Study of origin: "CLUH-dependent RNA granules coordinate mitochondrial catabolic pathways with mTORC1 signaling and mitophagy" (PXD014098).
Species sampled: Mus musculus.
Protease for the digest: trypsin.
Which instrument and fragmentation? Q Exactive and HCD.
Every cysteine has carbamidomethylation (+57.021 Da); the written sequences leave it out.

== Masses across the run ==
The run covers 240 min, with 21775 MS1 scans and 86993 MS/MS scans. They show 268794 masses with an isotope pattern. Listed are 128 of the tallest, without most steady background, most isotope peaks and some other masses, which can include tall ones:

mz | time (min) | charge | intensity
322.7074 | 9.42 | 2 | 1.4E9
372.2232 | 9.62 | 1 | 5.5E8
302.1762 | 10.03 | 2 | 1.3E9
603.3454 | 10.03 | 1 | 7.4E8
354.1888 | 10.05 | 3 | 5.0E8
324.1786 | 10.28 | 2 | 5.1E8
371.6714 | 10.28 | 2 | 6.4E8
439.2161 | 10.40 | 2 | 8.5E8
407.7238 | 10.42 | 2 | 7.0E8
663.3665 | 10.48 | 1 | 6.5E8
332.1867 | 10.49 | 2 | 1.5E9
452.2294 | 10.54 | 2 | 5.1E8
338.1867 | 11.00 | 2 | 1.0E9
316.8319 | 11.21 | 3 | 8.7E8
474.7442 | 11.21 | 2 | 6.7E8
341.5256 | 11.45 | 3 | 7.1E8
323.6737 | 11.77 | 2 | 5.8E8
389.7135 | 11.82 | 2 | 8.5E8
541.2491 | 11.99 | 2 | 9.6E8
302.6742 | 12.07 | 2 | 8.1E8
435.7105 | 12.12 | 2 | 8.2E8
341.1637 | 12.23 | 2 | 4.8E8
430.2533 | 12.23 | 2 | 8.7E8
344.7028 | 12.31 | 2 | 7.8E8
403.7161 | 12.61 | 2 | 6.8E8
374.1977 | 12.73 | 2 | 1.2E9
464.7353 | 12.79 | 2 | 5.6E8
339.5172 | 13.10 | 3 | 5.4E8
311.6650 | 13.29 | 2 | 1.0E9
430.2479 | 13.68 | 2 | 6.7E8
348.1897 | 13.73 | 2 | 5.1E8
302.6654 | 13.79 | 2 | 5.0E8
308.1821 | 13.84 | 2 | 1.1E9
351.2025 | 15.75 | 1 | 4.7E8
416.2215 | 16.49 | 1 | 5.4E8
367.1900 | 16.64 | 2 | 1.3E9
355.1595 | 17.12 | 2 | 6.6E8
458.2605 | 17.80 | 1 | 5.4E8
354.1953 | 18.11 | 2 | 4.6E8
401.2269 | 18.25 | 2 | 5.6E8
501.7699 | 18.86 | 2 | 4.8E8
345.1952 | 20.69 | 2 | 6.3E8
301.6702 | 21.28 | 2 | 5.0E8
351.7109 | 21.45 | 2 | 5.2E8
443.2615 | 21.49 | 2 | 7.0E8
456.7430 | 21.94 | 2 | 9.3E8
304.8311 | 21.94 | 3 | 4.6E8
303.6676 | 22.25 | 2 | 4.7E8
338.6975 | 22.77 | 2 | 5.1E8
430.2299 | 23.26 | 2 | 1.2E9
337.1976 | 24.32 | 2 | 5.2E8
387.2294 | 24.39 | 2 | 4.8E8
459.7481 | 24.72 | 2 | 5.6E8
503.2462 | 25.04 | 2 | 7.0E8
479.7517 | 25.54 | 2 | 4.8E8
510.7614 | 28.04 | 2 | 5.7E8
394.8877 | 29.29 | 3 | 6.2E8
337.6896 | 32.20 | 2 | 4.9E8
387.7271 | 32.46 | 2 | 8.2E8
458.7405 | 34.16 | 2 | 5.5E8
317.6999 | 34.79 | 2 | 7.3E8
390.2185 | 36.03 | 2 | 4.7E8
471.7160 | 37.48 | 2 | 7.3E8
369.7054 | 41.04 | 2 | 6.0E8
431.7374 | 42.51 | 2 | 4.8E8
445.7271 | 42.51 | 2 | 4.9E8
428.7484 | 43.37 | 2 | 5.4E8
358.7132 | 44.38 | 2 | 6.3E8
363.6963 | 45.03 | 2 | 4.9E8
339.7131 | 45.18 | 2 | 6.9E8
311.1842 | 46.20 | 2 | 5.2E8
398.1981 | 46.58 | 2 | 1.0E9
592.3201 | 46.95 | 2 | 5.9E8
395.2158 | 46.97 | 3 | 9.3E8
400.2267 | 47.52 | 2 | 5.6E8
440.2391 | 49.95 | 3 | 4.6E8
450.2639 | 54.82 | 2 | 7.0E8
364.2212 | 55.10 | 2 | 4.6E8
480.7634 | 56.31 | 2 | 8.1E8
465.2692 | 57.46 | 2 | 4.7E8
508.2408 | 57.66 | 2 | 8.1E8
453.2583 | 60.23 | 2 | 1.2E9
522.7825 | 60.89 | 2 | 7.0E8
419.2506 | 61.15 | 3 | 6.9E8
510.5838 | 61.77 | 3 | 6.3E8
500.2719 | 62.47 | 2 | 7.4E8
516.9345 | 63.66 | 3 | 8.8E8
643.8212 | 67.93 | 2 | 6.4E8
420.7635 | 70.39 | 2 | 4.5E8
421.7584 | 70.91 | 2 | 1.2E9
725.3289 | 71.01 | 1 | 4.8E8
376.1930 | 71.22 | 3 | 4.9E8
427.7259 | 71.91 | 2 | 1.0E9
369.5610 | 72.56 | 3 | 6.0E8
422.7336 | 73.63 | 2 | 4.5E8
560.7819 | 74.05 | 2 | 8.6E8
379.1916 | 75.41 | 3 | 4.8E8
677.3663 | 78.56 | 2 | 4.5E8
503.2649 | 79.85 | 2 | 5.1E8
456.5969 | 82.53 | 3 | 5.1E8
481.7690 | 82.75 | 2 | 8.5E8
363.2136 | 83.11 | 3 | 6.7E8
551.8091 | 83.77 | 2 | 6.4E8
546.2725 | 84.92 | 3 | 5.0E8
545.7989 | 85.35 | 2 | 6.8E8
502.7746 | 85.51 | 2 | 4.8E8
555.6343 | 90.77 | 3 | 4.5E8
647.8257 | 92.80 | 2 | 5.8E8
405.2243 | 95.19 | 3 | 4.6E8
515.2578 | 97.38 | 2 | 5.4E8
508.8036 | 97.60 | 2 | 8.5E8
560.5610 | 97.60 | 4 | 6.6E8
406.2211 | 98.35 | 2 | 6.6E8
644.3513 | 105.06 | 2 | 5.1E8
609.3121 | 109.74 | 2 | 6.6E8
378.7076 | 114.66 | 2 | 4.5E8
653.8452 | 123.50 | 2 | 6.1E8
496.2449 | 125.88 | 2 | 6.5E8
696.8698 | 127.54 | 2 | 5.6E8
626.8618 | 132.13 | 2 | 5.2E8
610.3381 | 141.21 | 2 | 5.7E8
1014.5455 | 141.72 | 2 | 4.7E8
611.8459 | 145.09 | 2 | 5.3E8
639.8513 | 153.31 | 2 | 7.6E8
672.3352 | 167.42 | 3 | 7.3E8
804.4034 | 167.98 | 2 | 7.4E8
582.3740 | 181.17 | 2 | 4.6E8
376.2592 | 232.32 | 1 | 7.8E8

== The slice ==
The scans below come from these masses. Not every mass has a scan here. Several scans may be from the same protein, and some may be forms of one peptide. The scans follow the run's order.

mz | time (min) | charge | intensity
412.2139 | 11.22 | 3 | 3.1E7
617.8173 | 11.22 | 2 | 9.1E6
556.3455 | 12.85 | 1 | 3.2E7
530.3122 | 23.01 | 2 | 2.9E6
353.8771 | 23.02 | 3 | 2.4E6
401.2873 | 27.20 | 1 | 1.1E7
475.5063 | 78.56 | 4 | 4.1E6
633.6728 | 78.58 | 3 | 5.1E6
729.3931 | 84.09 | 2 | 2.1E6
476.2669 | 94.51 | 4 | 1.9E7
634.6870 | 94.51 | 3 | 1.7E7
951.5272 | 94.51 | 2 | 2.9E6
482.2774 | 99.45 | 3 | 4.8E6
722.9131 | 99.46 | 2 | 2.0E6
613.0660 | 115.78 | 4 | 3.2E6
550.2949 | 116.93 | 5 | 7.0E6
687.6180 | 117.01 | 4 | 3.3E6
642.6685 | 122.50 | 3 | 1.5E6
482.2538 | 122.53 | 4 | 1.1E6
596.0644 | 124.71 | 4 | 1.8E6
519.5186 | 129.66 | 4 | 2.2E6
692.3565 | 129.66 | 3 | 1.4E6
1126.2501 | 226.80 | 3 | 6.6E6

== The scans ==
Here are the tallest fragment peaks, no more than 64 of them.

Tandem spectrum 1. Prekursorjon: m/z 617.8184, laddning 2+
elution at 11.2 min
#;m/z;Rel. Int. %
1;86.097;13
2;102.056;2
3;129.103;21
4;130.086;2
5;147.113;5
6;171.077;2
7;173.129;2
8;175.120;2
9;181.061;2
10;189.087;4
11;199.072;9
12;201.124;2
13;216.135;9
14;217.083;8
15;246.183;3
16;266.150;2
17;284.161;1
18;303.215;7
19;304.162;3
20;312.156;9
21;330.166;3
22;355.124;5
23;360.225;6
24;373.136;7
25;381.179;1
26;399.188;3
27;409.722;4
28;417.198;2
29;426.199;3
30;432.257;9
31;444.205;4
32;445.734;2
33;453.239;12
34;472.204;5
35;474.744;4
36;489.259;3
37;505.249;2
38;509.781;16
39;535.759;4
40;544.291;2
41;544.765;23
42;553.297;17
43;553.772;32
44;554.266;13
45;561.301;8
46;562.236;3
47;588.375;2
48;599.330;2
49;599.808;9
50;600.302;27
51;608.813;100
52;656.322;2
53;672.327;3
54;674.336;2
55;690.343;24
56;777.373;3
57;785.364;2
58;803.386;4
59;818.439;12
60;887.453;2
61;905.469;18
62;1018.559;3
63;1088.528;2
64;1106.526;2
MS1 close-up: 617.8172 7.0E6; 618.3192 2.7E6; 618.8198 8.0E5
Peaks accounted for:
147.11 y_1
303.22 y_2
432.26 y_3
561.30 y_4
690.34 y_5
818.44 y_6
409.72 y_6(2+)
905.47 y_7
453.24 y_7(2+)
1018.56 y_8
509.78 y_8(2+)
553.30 y_9(2+)
217.08 b_2
330.17 b_3
417.20 b_4
674.34 b_6
803.39 b_7
1088.53 b_9
544.77 b_9(2+)
129.10 y_1-H2O
130.09 y_1-NH3
672.33 y_5-H2O
887.45 y_7-H2O
544.29 y_9-H2O(2+)
199.07 b_2-H2O
312.16 b_3-H2O
399.19 b_4-H2O
656.32 b_6-H2O
785.36 b_7-H2O
535.76 b_9-H2O(2+)
102.06 a_1
189.09 a_2
608.81 precursor-H2O(2+)
173.13 int SL-CO
201.12 int SL
216.14 int SK
86.10 imm(L/I)
ID: ESLSKEEERK (99%)

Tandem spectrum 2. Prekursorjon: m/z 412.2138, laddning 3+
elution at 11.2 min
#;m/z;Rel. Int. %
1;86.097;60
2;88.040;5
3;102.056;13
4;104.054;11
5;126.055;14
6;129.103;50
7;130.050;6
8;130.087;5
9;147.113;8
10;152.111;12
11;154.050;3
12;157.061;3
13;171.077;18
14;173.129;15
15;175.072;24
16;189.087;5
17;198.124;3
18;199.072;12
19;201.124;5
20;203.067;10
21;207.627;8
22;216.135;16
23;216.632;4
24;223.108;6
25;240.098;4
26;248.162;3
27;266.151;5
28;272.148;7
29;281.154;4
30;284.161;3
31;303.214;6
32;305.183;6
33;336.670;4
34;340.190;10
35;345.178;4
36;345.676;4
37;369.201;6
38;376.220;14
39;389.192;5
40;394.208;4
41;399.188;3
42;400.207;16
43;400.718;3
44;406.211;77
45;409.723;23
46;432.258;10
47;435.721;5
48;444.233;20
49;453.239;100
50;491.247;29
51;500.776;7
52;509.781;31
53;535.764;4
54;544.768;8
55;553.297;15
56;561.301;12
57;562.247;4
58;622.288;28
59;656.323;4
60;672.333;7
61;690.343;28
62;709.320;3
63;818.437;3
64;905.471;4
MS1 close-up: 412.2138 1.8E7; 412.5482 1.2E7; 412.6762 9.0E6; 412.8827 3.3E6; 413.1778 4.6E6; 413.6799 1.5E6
The same neutral mass as scan 1, at another charge and at about the same time. Recurring here: scan 1's y_4, y_5, y_6, y_6(2+), y_7, y_7(2+), y_8(2+) and y_9(2+).
Peaks accounted for:
147.11 y_1
303.21 y_2
152.11 y_2(2+)
432.26 y_3
216.63 y_3(2+)
561.30 y_4
281.15 y_4(2+)
690.34 y_5
345.68 y_5(2+)
818.44 y_6
409.72 y_6(2+)
905.47 y_7
453.24 y_7(2+)
509.78 y_8(2+)
340.19 y_8(3+)
553.30 y_9(2+)
369.20 y_9(3+)
544.77 b_9(2+)
129.10 y_1-H2O
130.09 y_1-NH3
207.63 y_3-H2O(2+)
272.15 y_4-H2O(2+)
672.33 y_5-H2O
336.67 y_5-H2O(2+)
400.72 y_6-H2O(2+)
444.23 y_7-H2O(2+)
500.78 y_8-H2O(2+)
199.07 b_2-H2O
399.19 b_4-H2O
656.32 b_6-H2O
535.76 b_9-H2O(2+)
102.06 a_1
189.09 a_2
406.21 precursor-H2O(3+)
173.13 int SL-CO
198.12 int SK-H2O
201.12 int SL
216.14 int SK
345.18 int SKE
86.10 imm(L/I)
ID: ESLSKEEERK (99%)
Looks chimeric with: DSMDAGTK/2 at m/z 412.68, with b_2 203.07, y_2 248.16, y_3 305.18, y_4 376.22, y_5 491.25, y_6 622.29, y_7 709.32

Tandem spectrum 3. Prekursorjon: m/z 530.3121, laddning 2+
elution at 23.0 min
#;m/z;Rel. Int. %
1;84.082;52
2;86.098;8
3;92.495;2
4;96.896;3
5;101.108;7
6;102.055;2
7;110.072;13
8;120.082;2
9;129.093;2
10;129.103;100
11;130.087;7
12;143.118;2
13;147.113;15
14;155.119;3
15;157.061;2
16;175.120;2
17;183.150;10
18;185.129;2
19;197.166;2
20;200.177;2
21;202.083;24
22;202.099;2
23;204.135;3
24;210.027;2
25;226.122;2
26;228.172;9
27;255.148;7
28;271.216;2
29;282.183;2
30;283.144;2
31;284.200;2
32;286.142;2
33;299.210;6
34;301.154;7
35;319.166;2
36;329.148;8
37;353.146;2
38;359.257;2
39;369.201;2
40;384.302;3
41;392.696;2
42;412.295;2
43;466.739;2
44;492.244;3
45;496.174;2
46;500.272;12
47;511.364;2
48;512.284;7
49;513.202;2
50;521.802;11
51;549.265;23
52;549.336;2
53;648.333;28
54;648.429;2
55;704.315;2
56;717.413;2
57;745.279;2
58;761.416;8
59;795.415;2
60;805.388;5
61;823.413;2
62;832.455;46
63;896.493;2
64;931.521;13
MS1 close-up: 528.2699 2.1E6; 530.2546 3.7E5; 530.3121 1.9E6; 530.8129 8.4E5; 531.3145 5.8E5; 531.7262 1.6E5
Peaks accounted for:
147.11 y_1
204.14 y_2
492.24 y_6
549.27 y_7
648.33 y_8
761.42 y_9
832.46 y_10
931.52 y_11
228.17 b_2
299.21 b_3
412.30 b_4
511.36 b_5
129.10 y_1-H2O
130.09 y_1-NH3
282.18 b_3-NH3
896.49 b_11-NH3
101.11 a_1
200.18 a_2
271.22 a_3
521.80 precursor-NH3(2+)
202.08 int GGS
284.20 int VAI
301.15 int VGGS
84.08 imm(K-NH3)
86.10 imm(L/I)
ID: KVAIVGGSGSGK (99%)

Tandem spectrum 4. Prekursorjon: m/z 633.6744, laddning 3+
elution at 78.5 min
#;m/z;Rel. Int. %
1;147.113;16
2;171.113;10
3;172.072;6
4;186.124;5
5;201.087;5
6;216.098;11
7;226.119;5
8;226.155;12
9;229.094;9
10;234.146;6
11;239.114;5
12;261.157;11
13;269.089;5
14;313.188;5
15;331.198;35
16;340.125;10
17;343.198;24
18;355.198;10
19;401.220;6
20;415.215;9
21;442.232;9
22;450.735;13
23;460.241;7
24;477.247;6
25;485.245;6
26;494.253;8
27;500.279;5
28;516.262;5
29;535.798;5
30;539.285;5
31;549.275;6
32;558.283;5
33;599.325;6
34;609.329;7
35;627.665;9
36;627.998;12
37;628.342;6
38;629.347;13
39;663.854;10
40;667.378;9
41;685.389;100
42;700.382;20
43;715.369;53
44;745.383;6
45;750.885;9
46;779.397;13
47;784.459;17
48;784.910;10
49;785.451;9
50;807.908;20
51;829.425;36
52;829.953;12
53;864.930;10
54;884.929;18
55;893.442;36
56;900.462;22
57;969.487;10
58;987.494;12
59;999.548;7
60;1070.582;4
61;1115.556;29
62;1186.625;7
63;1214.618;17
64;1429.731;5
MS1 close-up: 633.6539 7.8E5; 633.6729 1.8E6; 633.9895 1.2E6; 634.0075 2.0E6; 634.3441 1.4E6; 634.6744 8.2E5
Peaks accounted for:
147.11 y_1
234.15 y_2
331.20 y_3
460.24 y_4
685.39 y_6
343.20 y_6(2+)
784.46 y_7
999.55 y_9
500.28 y_9(2+)
1070.58 y_10
535.80 y_10(2+)
516.26 b_4
629.35 b_5
700.38 b_6
829.43 b_7
415.22 b_7(2+)
900.46 b_8
450.74 b_8(2+)
987.49 b_9
494.25 b_9(2+)
1115.56 b_10
558.28 b_10(2+)
1214.62 b_11
784.91 b_14(2+)
313.19 y_3-H2O
442.23 y_4-H2O
667.38 y_6-H2O
969.49 b_9-H2O
485.25 b_9-H2O(2+)
549.28 b_10-H2O(2+)
1186.63 a_11
627.67 precursor-H2O(3+)
628.00 precursor-NH3(3+)
201.09 int AE
216.10 int SQ
226.16 int PK
355.20 int PKE
539.29 int PKEPS
ID: IRDMIAEASQVPKEPSK (99%)

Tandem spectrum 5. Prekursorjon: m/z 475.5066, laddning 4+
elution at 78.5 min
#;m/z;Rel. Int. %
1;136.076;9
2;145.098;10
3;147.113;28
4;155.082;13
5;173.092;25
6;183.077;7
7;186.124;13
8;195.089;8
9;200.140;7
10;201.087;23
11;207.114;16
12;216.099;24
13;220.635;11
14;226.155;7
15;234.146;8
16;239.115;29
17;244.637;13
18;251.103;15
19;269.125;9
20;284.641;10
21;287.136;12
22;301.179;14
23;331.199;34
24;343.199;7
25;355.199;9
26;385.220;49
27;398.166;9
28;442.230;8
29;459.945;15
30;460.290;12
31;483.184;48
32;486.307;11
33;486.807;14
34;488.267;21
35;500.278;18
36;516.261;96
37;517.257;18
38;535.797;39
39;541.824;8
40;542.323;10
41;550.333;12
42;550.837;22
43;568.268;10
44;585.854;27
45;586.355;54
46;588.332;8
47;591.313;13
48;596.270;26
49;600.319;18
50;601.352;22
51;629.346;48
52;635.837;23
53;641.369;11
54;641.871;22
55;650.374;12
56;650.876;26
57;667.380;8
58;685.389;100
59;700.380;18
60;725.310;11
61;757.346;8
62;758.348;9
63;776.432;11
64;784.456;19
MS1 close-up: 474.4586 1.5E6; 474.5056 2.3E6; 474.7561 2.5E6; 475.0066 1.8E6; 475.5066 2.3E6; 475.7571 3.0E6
The same neutral mass as scan 4, at another charge and at about the same time. The peaks in common include that scan's y_1, y_2, y_3, y_6, y_6(2+), y_7, y_9(2+) and y_10(2+).
Peaks accounted for:
147.11 y_1
234.15 y_2
331.20 y_3
588.33 y_5
685.39 y_6
343.20 y_6(2+)
784.46 y_7
500.28 y_9(2+)
535.80 y_10(2+)
600.32 y_11(2+)
635.84 y_12(2+)
385.22 b_3
516.26 b_4
629.35 b_5
700.38 b_6
442.23 y_4-H2O
667.38 y_6-H2O
591.31 y_11-H2O(2+)
488.27 a_4
601.35 a_5
173.09 int AE-CO
183.08 int AE-H2O
201.09 int AE
216.10 int SQ
226.16 int PK
269.13 int ASQ-H2O
287.14 int ASQ
355.20 int PKE
ID: IRDMIAEASQVPKEPSK (99%)
Looks chimeric with: THEDIEAQIREIQGKK/4 at m/z 474.51, with b_2 239.12, y_4 460.29, b_4 483.18, b_5 596.27, b_6 725.31

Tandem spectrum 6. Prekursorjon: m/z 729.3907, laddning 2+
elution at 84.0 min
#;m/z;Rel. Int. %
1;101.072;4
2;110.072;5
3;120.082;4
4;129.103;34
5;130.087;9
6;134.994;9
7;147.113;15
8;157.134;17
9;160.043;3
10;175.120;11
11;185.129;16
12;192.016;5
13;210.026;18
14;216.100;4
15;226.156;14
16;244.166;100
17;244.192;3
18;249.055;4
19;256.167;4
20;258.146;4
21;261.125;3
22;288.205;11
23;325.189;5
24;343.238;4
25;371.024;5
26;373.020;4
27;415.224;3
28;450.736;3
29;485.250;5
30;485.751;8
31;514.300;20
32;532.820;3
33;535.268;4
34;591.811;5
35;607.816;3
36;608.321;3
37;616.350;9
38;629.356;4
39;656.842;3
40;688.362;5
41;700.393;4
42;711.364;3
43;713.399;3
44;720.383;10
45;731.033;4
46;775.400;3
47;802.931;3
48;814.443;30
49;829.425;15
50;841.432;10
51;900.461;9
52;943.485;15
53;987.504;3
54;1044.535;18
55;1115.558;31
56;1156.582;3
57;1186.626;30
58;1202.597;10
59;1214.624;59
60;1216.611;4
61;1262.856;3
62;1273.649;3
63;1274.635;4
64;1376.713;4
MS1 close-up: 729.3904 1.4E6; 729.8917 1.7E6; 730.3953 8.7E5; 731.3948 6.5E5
Against scan 5, this peptide measures about 441.23 Da lighter. The peaks in common include that scan's b_5, b_6 and y_1. Shifted by that mass: that scan's y_6 to 244.17 (y_2 here).
Peaks accounted for:
147.11 y_1
244.17 y_2
343.24 y_3
629.36 b_5
700.39 b_6
829.43 b_7
415.22 b_7(2+)
900.46 b_8
450.74 b_8(2+)
987.50 b_9
1115.56 b_10
1214.62 b_11
607.82 b_11(2+)
129.10 y_1-H2O
130.09 y_1-NH3
226.16 y_2-H2O
485.25 b_9-H2O(2+)
1186.63 a_11
720.38 precursor-H2O(2+)
157.13 int IA-CO
185.13 int IA
216.10 int SQ
325.19 int QVP
101.07 imm(Q)
608.32 b_11(2+) M+1
ID: IRDMIAEASQVPK (99%)

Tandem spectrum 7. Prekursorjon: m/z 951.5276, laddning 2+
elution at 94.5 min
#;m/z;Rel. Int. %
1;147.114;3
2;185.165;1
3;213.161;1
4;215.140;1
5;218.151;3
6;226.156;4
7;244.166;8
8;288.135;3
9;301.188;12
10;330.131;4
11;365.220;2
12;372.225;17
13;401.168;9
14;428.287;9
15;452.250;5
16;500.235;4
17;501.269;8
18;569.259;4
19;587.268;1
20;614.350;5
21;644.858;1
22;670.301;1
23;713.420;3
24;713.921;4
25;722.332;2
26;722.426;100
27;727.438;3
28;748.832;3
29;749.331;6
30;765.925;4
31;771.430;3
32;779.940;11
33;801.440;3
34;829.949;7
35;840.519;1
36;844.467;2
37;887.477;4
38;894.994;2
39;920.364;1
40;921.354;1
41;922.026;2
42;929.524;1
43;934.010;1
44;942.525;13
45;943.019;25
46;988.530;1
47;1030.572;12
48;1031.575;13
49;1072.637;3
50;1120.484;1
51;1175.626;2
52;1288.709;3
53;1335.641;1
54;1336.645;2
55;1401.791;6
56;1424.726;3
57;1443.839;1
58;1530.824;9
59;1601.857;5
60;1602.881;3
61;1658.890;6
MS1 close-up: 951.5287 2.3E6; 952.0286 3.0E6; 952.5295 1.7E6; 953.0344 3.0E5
Peaks accounted for:
147.11 y_1
244.17 y_2
301.19 y_3
372.23 y_4
501.27 y_5
614.35 y_6
727.44 y_7
840.52 y_8
1443.84 y_13
722.43 y_13(2+)
779.94 y_14(2+)
844.47 y_15(2+)
894.99 y_16(2+)
215.14 b_2
670.30 b_6
1175.63 b_10
1288.71 b_11
644.86 b_11(2+)
1401.79 b_12
1530.82 b_13
765.93 b_13(2+)
1601.86 b_14
801.44 b_14(2+)
1658.89 b_15
829.95 b_15(2+)
226.16 y_2-H2O
713.42 y_13-H2O(2+)
713.92 y_13-NH3(2+)
771.43 y_14-NH3(2+)
942.53 precursor-H2O(2+)
943.02 precursor-NH3(2+)
185.17 int VL-CO
213.16 int VL
ID: LTEDPNHRVLLLEAGPK (99%)

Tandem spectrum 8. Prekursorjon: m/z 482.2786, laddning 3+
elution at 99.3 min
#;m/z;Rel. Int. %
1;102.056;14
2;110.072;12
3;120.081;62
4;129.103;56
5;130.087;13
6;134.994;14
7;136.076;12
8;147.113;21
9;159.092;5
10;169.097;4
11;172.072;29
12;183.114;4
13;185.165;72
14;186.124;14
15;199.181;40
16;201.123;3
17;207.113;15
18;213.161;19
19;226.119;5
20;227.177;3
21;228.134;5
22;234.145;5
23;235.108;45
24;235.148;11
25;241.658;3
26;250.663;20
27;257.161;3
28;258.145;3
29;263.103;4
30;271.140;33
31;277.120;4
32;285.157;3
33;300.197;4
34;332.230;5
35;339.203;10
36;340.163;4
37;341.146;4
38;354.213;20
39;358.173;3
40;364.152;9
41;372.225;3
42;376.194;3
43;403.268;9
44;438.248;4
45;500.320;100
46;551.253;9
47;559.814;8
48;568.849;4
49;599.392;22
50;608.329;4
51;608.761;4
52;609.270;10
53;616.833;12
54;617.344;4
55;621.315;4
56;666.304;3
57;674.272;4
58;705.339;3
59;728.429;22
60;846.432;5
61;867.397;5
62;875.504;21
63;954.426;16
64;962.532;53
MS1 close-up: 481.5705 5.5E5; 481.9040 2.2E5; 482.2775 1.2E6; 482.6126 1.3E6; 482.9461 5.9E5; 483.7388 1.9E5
Peaks accounted for:
147.11 y_1
332.23 y_3
403.27 y_4
500.32 y_5
250.66 y_5(2+)
599.39 y_6
300.20 y_6(2+)
728.43 y_7
875.50 y_8
438.25 y_8(2+)
962.53 y_9
559.81 y_11(2+)
616.83 y_12(2+)
213.16 b_2
846.43 b_8
129.10 y_1-H2O
130.09 y_1-NH3
608.33 y_12-NH3(2+)
185.17 a_2
169.10 int PA
172.07 int NG
186.12 int GK
207.11 int SF-CO
226.12 int PAG
228.13 int LN
235.11 int SF
257.16 int AGK
271.14 int NGV
277.12 int FE
285.16 int LNG
354.21 int PAGK
358.17 int NGVS
364.15 int SFE
102.06 imm(E)
120.08 imm(F)
ID: VLNGVSFEVPAGKK (99%)

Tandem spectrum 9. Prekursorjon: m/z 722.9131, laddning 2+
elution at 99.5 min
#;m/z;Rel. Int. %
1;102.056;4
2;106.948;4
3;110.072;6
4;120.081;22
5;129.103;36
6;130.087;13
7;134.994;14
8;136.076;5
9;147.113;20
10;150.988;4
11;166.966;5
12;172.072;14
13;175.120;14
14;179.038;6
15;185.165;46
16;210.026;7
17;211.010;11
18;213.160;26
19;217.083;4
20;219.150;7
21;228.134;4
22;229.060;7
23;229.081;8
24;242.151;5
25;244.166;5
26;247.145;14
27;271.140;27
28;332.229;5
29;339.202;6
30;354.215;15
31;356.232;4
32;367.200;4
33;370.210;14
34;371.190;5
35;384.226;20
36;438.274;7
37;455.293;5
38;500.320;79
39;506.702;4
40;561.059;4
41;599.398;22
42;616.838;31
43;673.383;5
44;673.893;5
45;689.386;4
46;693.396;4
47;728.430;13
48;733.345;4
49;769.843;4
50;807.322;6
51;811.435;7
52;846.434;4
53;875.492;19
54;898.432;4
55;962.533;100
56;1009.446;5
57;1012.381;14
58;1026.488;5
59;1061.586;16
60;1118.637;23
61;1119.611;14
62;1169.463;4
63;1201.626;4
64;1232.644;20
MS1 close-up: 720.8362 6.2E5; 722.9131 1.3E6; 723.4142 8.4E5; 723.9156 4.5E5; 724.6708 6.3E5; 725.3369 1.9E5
Same neutral mass as scan 8, at another charge and at about the same time. Shared peaks include scan 8's y_1, y_3, y_5, y_6, y_7, y_8, y_9 and y_12(2+).
Peaks accounted for:
147.11 y_1
332.23 y_3
500.32 y_5
599.40 y_6
728.43 y_7
875.49 y_8
962.53 y_9
1061.59 y_10
1118.64 y_11
1232.64 y_12
616.84 y_12(2+)
673.38 y_13(2+)
213.16 b_2
384.23 b_4
846.43 b_8
129.10 y_1-H2O
130.09 y_1-NH3
367.20 b_4-NH3
185.17 a_2
356.23 a_4
172.07 int NG
228.13 int LN
271.14 int NGV
354.22 int PAGK
102.06 imm(E)
120.08 imm(F)
ID: VLNGVSFEVPAGKK (99%)

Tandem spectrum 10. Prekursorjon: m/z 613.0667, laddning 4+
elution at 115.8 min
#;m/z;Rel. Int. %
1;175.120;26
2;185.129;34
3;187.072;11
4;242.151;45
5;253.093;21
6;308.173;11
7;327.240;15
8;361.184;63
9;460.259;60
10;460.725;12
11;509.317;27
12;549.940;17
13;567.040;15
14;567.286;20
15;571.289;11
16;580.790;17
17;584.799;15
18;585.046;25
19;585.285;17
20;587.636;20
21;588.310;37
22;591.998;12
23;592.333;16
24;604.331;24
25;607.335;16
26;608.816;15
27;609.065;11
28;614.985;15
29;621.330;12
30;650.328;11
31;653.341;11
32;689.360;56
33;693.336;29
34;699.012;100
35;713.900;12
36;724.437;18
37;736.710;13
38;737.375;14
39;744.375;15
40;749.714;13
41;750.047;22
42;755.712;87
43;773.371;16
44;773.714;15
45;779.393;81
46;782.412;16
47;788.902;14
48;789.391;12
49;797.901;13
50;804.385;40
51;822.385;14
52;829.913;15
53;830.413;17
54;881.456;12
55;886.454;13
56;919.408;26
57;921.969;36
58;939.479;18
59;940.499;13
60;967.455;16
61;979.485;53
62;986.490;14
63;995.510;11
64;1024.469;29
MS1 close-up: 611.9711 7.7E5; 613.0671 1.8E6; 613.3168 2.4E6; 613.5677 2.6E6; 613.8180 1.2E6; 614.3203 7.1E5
Peaks accounted for:
175.12 y_1
361.18 y_3
460.26 y_4
588.31 y_5
689.36 y_6
804.39 y_7
967.46 y_8
1024.47 y_9
773.37 y_13(2+)
829.91 y_14(2+)
886.45 y_15(2+)
921.97 y_16(2+)
614.99 y_16(3+)
979.49 y_17(2+)
699.01 y_18(3+)
736.71 y_19(3+)
755.71 y_20(3+)
567.04 y_20(4+)
779.39 y_21(3+)
584.80 y_21(4+)
185.13 b_2
242.15 b_3
587.64 b_16(3+)
995.51 b_18(2+)
571.29 y_5-NH3
986.49 b_18-H2O(2+)
608.82 precursor-NH3(4+)
187.07 int DA
253.09 int HD
308.17 int GLH
567.29 y_20(4+) M+1
585.05 y_21(4+) M+1
609.07 precursor-NH3(4+) M+1
830.41 y_14(2+) M+1
ID: LAGLHDAILRMPHGYDTQVGER (99%)

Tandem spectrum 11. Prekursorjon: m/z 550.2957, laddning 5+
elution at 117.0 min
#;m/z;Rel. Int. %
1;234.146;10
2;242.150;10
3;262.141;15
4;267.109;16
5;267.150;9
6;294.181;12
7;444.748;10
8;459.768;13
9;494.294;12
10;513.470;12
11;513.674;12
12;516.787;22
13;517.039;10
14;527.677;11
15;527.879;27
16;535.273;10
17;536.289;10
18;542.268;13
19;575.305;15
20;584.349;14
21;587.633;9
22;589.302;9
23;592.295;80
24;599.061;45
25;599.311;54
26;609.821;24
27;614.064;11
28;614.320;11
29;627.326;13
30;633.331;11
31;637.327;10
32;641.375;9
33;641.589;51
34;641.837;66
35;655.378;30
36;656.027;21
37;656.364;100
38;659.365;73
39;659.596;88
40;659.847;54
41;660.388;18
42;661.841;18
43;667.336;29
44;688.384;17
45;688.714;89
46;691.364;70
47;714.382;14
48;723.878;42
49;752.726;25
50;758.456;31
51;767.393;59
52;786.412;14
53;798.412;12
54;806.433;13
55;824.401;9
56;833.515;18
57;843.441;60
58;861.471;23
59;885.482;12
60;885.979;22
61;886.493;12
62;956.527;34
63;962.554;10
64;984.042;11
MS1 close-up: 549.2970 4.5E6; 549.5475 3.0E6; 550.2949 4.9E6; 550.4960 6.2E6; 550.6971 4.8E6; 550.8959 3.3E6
Against scan 10, this peptide measures about 298.20 Da heavier. Recurring here: that scan's b_3 and b_16(3+). Moved by the same mass, divided by the ion's charge: scan 10's y_4 to 758.46 (y_7 here), y_16(3+) to 714.38 (y_19(3+) here), y_18(3+) to 798.41 (y_21(3+) here).
Peaks accounted for:
758.46 y_7
633.33 y_11(2+)
661.84 y_12(2+)
714.38 y_19(3+)
752.73 y_20(3+)
798.41 y_21(3+)
513.47 y_23(5+)
527.68 y_24(5+)
242.15 b_3
587.63 b_16(3+)
584.35 y_5-H2O
641.38 y_6-H2O
513.67 y_23(5+) M+1
527.88 y_24(5+) M+1
ID: LAGLHDAILRMPHGYDTQVGERGLK (90%)
Looks chimeric with: KADIGVAMGIVGSDVSK/3 at m/z 549.63, with y_2 234.15, y_5 535.27, y_6 592.30, b_7 655.38, y_7 691.36, b_9 843.44, y_9 861.47, b_10 956.53

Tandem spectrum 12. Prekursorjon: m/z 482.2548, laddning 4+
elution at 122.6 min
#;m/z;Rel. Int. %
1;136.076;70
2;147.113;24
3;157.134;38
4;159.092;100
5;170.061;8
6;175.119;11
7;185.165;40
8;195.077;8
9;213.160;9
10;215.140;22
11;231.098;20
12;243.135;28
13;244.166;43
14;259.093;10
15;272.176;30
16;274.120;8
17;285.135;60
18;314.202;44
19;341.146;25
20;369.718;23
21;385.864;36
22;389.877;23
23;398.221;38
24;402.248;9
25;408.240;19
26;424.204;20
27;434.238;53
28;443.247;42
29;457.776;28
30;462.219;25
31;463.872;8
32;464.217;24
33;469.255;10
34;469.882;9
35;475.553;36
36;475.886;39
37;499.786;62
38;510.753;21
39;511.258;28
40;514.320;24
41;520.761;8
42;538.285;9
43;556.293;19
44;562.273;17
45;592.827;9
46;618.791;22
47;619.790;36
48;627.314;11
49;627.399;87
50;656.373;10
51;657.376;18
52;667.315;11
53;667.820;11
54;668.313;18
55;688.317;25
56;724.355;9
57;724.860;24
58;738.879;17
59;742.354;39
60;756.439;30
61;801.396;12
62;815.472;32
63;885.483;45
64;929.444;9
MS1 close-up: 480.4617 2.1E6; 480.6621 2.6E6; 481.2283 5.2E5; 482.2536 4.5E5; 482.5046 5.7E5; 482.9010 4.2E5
Peaks accounted for:
147.11 y_1
627.40 y_5
314.20 y_5(2+)
756.44 y_6
885.48 y_7
443.25 y_7(2+)
499.79 y_8(2+)
592.83 y_9(2+)
285.14 b_2
398.22 b_3
469.26 b_4
556.29 b_5
742.35 b_7
369.72 y_6-H2O(2+)
434.24 y_7-H2O(2+)
538.29 b_5-H2O
215.14 int IE-CO
231.10 int EE-CO
243.14 int IE
259.09 int EE
159.09 imm(W)
ID: FHLASADWIEEPVRQK (99%)

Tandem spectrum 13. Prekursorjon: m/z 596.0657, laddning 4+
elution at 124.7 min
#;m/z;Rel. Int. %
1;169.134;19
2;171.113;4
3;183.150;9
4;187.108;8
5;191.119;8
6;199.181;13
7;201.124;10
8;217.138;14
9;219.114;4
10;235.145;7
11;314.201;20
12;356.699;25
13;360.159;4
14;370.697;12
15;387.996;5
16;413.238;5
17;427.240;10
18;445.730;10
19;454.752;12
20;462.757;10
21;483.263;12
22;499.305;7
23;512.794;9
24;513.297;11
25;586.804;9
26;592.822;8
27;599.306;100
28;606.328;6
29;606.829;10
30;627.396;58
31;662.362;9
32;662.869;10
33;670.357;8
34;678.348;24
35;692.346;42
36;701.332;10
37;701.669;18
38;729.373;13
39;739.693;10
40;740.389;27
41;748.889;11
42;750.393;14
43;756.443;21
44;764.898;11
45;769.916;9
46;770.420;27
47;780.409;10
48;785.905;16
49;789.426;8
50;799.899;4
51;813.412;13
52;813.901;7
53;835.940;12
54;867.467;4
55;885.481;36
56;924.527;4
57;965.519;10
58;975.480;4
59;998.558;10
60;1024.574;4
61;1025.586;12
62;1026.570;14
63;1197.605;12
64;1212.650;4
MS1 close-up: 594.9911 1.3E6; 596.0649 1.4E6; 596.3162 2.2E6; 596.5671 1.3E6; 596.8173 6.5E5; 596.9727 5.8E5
Compared with scan 12, the neutral mass is about 455.24 Da heavier. Recurring here: scan 12's y_5, y_5(2+), y_6, y_7 and y_9(2+). Shifted by that mass: that scan's b_2 to 740.39 (b_6 here), b_7 to 1197.61 (b_11 here).
Peaks accounted for:
627.40 y_5
314.20 y_5(2+)
756.44 y_6
885.48 y_7
998.56 y_8
592.82 y_9(2+)
729.37 y_12(2+)
764.90 y_13(2+)
740.39 b_6
370.70 b_6(2+)
427.24 b_7(2+)
462.76 b_8(2+)
1197.61 b_11
599.31 b_11(2+)
692.35 b_12(2+)
748.89 b_13(2+)
813.41 b_14(2+)
867.47 y_7-H2O
ID: AEVRFHLASADWIEEPVRQK (90%)

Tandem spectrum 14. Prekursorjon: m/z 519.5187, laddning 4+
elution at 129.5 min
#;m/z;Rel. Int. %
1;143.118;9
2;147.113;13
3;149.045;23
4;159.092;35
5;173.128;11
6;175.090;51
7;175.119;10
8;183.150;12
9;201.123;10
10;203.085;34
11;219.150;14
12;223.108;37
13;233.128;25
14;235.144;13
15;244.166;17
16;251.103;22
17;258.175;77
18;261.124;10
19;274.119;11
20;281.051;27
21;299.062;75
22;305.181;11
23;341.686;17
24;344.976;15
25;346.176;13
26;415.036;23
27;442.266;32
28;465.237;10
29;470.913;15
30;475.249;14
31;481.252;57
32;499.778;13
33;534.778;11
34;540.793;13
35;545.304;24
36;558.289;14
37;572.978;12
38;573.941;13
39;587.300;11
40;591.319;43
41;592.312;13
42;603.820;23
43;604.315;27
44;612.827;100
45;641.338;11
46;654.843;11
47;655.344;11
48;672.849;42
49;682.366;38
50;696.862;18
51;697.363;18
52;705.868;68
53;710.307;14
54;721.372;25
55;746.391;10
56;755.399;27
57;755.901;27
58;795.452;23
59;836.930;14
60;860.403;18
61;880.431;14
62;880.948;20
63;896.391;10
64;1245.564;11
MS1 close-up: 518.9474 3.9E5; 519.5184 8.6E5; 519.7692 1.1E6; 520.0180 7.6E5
Peaks accounted for:
175.12 y_1
258.18 y_4(2+)
442.27 y_7(2+)
499.78 y_8(2+)
612.83 y_10(2+)
705.87 y_11(2+)
470.91 y_11(3+)
755.40 y_12(2+)
836.93 y_13(2+)
558.29 y_13(3+)
587.30 y_14(3+)
203.09 b_2
603.82 y_10-H2O(2+)
604.32 y_10-NH3(2+)
696.86 y_11-H2O(2+)
697.36 y_11-NH3(2+)
746.39 y_12-H2O(2+)
175.09 a_2
173.13 int LS-CO
201.12 int LS
223.11 int SY-CO
251.10 int SY
710.31 int PEDRPD
159.09 imm(W)
755.90 y_12(2+) M+1
ID: AMLSYVWPEDRPDLRAR (99%)

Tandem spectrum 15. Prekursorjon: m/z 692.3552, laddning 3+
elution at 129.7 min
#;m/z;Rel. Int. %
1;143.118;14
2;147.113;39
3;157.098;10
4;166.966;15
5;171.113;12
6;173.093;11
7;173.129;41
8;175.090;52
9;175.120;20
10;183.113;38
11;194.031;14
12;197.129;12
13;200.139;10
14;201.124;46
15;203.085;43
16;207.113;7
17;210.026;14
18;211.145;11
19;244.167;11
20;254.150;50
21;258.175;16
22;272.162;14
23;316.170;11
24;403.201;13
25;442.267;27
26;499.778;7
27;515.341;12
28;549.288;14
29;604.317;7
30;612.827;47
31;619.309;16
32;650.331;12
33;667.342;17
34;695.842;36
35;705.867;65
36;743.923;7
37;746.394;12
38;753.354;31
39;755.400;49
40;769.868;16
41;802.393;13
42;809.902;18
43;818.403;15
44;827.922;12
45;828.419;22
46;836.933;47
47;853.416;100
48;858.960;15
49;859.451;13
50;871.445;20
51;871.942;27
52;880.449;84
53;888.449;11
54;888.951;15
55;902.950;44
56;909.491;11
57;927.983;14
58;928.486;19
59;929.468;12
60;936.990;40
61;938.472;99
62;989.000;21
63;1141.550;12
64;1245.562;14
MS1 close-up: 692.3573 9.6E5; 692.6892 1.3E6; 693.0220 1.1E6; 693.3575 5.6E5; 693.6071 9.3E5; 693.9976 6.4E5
Same neutral mass as scan 14, at another charge and at about the same time. Shared peaks include that scan's y_1, y_4(2+), y_7(2+), y_8(2+), y_10(2+), y_11(2+), y_12(2+) and y_13(2+).
Peaks accounted for:
175.12 y_1
515.34 y_4
258.18 y_4(2+)
442.27 y_7(2+)
499.78 y_8(2+)
612.83 y_10(2+)
705.87 y_11(2+)
755.40 y_12(2+)
836.93 y_13(2+)
880.45 y_14(2+)
936.99 y_15(2+)
203.09 b_2
316.17 b_3
403.20 b_4
604.32 y_10-NH3(2+)
746.39 y_12-H2O(2+)
827.92 y_13-H2O(2+)
828.42 y_13-NH3(2+)
871.45 y_14-H2O(2+)
871.94 y_14-NH3(2+)
927.98 y_15-H2O(2+)
928.49 y_15-NH3(2+)
175.09 a_2
173.13 int LS-CO
183.11 int LS-H2O
201.12 int LS
ID: AMLSYVWPEDRPDLRAR (99%)

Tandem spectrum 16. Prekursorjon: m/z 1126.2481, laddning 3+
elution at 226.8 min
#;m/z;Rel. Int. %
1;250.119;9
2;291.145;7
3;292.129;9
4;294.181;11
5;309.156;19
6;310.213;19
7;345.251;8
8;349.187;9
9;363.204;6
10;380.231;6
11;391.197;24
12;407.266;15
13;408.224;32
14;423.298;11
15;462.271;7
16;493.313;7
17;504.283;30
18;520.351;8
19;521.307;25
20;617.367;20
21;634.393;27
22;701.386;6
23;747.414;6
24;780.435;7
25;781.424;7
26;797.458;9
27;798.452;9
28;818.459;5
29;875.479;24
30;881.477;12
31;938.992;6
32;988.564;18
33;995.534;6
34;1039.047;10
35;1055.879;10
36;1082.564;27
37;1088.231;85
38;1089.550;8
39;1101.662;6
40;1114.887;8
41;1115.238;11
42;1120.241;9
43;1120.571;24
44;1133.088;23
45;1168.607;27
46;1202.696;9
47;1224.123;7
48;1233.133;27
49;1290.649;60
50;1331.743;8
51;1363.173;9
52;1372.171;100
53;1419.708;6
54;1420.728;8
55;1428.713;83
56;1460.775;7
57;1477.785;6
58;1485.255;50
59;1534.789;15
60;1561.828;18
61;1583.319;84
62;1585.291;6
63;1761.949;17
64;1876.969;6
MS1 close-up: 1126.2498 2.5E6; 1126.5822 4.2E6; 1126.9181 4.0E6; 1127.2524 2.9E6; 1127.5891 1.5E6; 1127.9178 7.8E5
Peaks accounted for:
345.25 y_3
747.41 y_6
818.46 y_7
875.48 y_8
988.56 y_9
1202.70 y_11
1331.74 y_12
1460.78 y_13
1561.83 y_14
781.42 y_14(2+)
1761.95 y_16
881.48 y_16(2+)
1876.97 y_17
938.99 y_17(2+)
995.53 y_18(2+)
1039.05 y_19(2+)
1082.56 y_20(2+)
1133.09 y_21(2+)
1168.61 y_22(2+)
1233.13 y_23(2+)
1290.65 y_24(2+)
1372.17 y_25(2+)
1428.71 y_26(2+)
1485.26 y_27(2+)
1534.79 y_28(2+)
1583.32 y_29(2+)
1055.88 y_29(3+)
1088.23 y_30(3+)
309.16 b_3
408.22 b_4
521.31 b_5
634.39 b_6
797.46 b_7
1224.12 y_23-H2O(2+)
1363.17 y_25-H2O(2+)
1419.71 y_26-H2O(2+)
291.15 b_3-H2O
292.13 b_3-NH3
391.20 b_4-NH3
504.28 b_5-NH3
617.37 b_6-NH3
780.44 b_7-NH3
380.23 a_4
493.31 a_5
1120.24 precursor-H2O(3+)
1120.57 precursor-NH3(3+)
294.18 int PPV
310.21 int PVI
407.27 int PPVI
423.30 int PVIL
520.35 int PPVIL
701.39 int PVILYD
ID: NPPVILYDEATSSLDSITEETILGAMRDVVK (99%)

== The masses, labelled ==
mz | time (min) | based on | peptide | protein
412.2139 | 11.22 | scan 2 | ESLSKEEERK | Abcb7
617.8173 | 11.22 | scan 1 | ESLSKEEERK | Abcb7
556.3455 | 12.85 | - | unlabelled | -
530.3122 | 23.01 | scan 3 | KVAIVGGSGSGK | Abcb7
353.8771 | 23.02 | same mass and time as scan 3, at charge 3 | KVAIVGGSGSGK | Abcb7
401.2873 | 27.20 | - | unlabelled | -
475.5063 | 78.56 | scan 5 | IRDMIAEASQVPKEPSK | Mrpl58
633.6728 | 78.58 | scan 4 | IRDMIAEASQVPKEPSK | Mrpl58
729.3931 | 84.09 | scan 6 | IRDMIAEASQVPK | Mrpl58
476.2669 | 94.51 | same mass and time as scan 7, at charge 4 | LTEDPNHRVLLLEAGPK | Chdh
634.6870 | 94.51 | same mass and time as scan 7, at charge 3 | LTEDPNHRVLLLEAGPK | Chdh
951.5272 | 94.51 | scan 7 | LTEDPNHRVLLLEAGPK | Chdh
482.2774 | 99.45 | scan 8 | VLNGVSFEVPAGKK | Abcb7
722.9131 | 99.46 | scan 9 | VLNGVSFEVPAGKK | Abcb7
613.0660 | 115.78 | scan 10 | LAGLHDAILRMPHGYDTQVGER | Abcb7
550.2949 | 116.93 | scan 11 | LAGLHDAILRMPHGYDTQVGERGLK | Abcb7
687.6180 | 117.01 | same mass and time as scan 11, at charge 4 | LAGLHDAILRMPHGYDTQVGERGLK | Abcb7
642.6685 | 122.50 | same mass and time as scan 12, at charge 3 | FHLASADWIEEPVRQK | Mrpl58
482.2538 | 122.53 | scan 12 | FHLASADWIEEPVRQK | Mrpl58
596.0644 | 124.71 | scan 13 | AEVRFHLASADWIEEPVRQK | Mrpl58
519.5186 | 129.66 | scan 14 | AMLSYVWPEDRPDLRAR | Abcb7
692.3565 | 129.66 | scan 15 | AMLSYVWPEDRPDLRAR | Abcb7
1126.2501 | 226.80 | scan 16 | NPPVILYDEATSSLDSITEETILGAMRDVVK | Abcb7

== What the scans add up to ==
- Scans 1, 2, 3, 8, 9, 10, 11, 14, 15 and 16: 7 peptides of Iron-sulfur clusters transporter ABCB7, mitochondrial (Abcb7, Q61102). These scans cover residues 123-139, 487-511, 584-608, 626-656 and 725-734 of its 752 residues.
- Scans 4, 5, 6, 12 and 13: 4 peptides of Large ribosomal subunit protein mL62 (Mrpl58, Q8R035). These scans cover residues 99-118 and 154-170 of its 206 residues.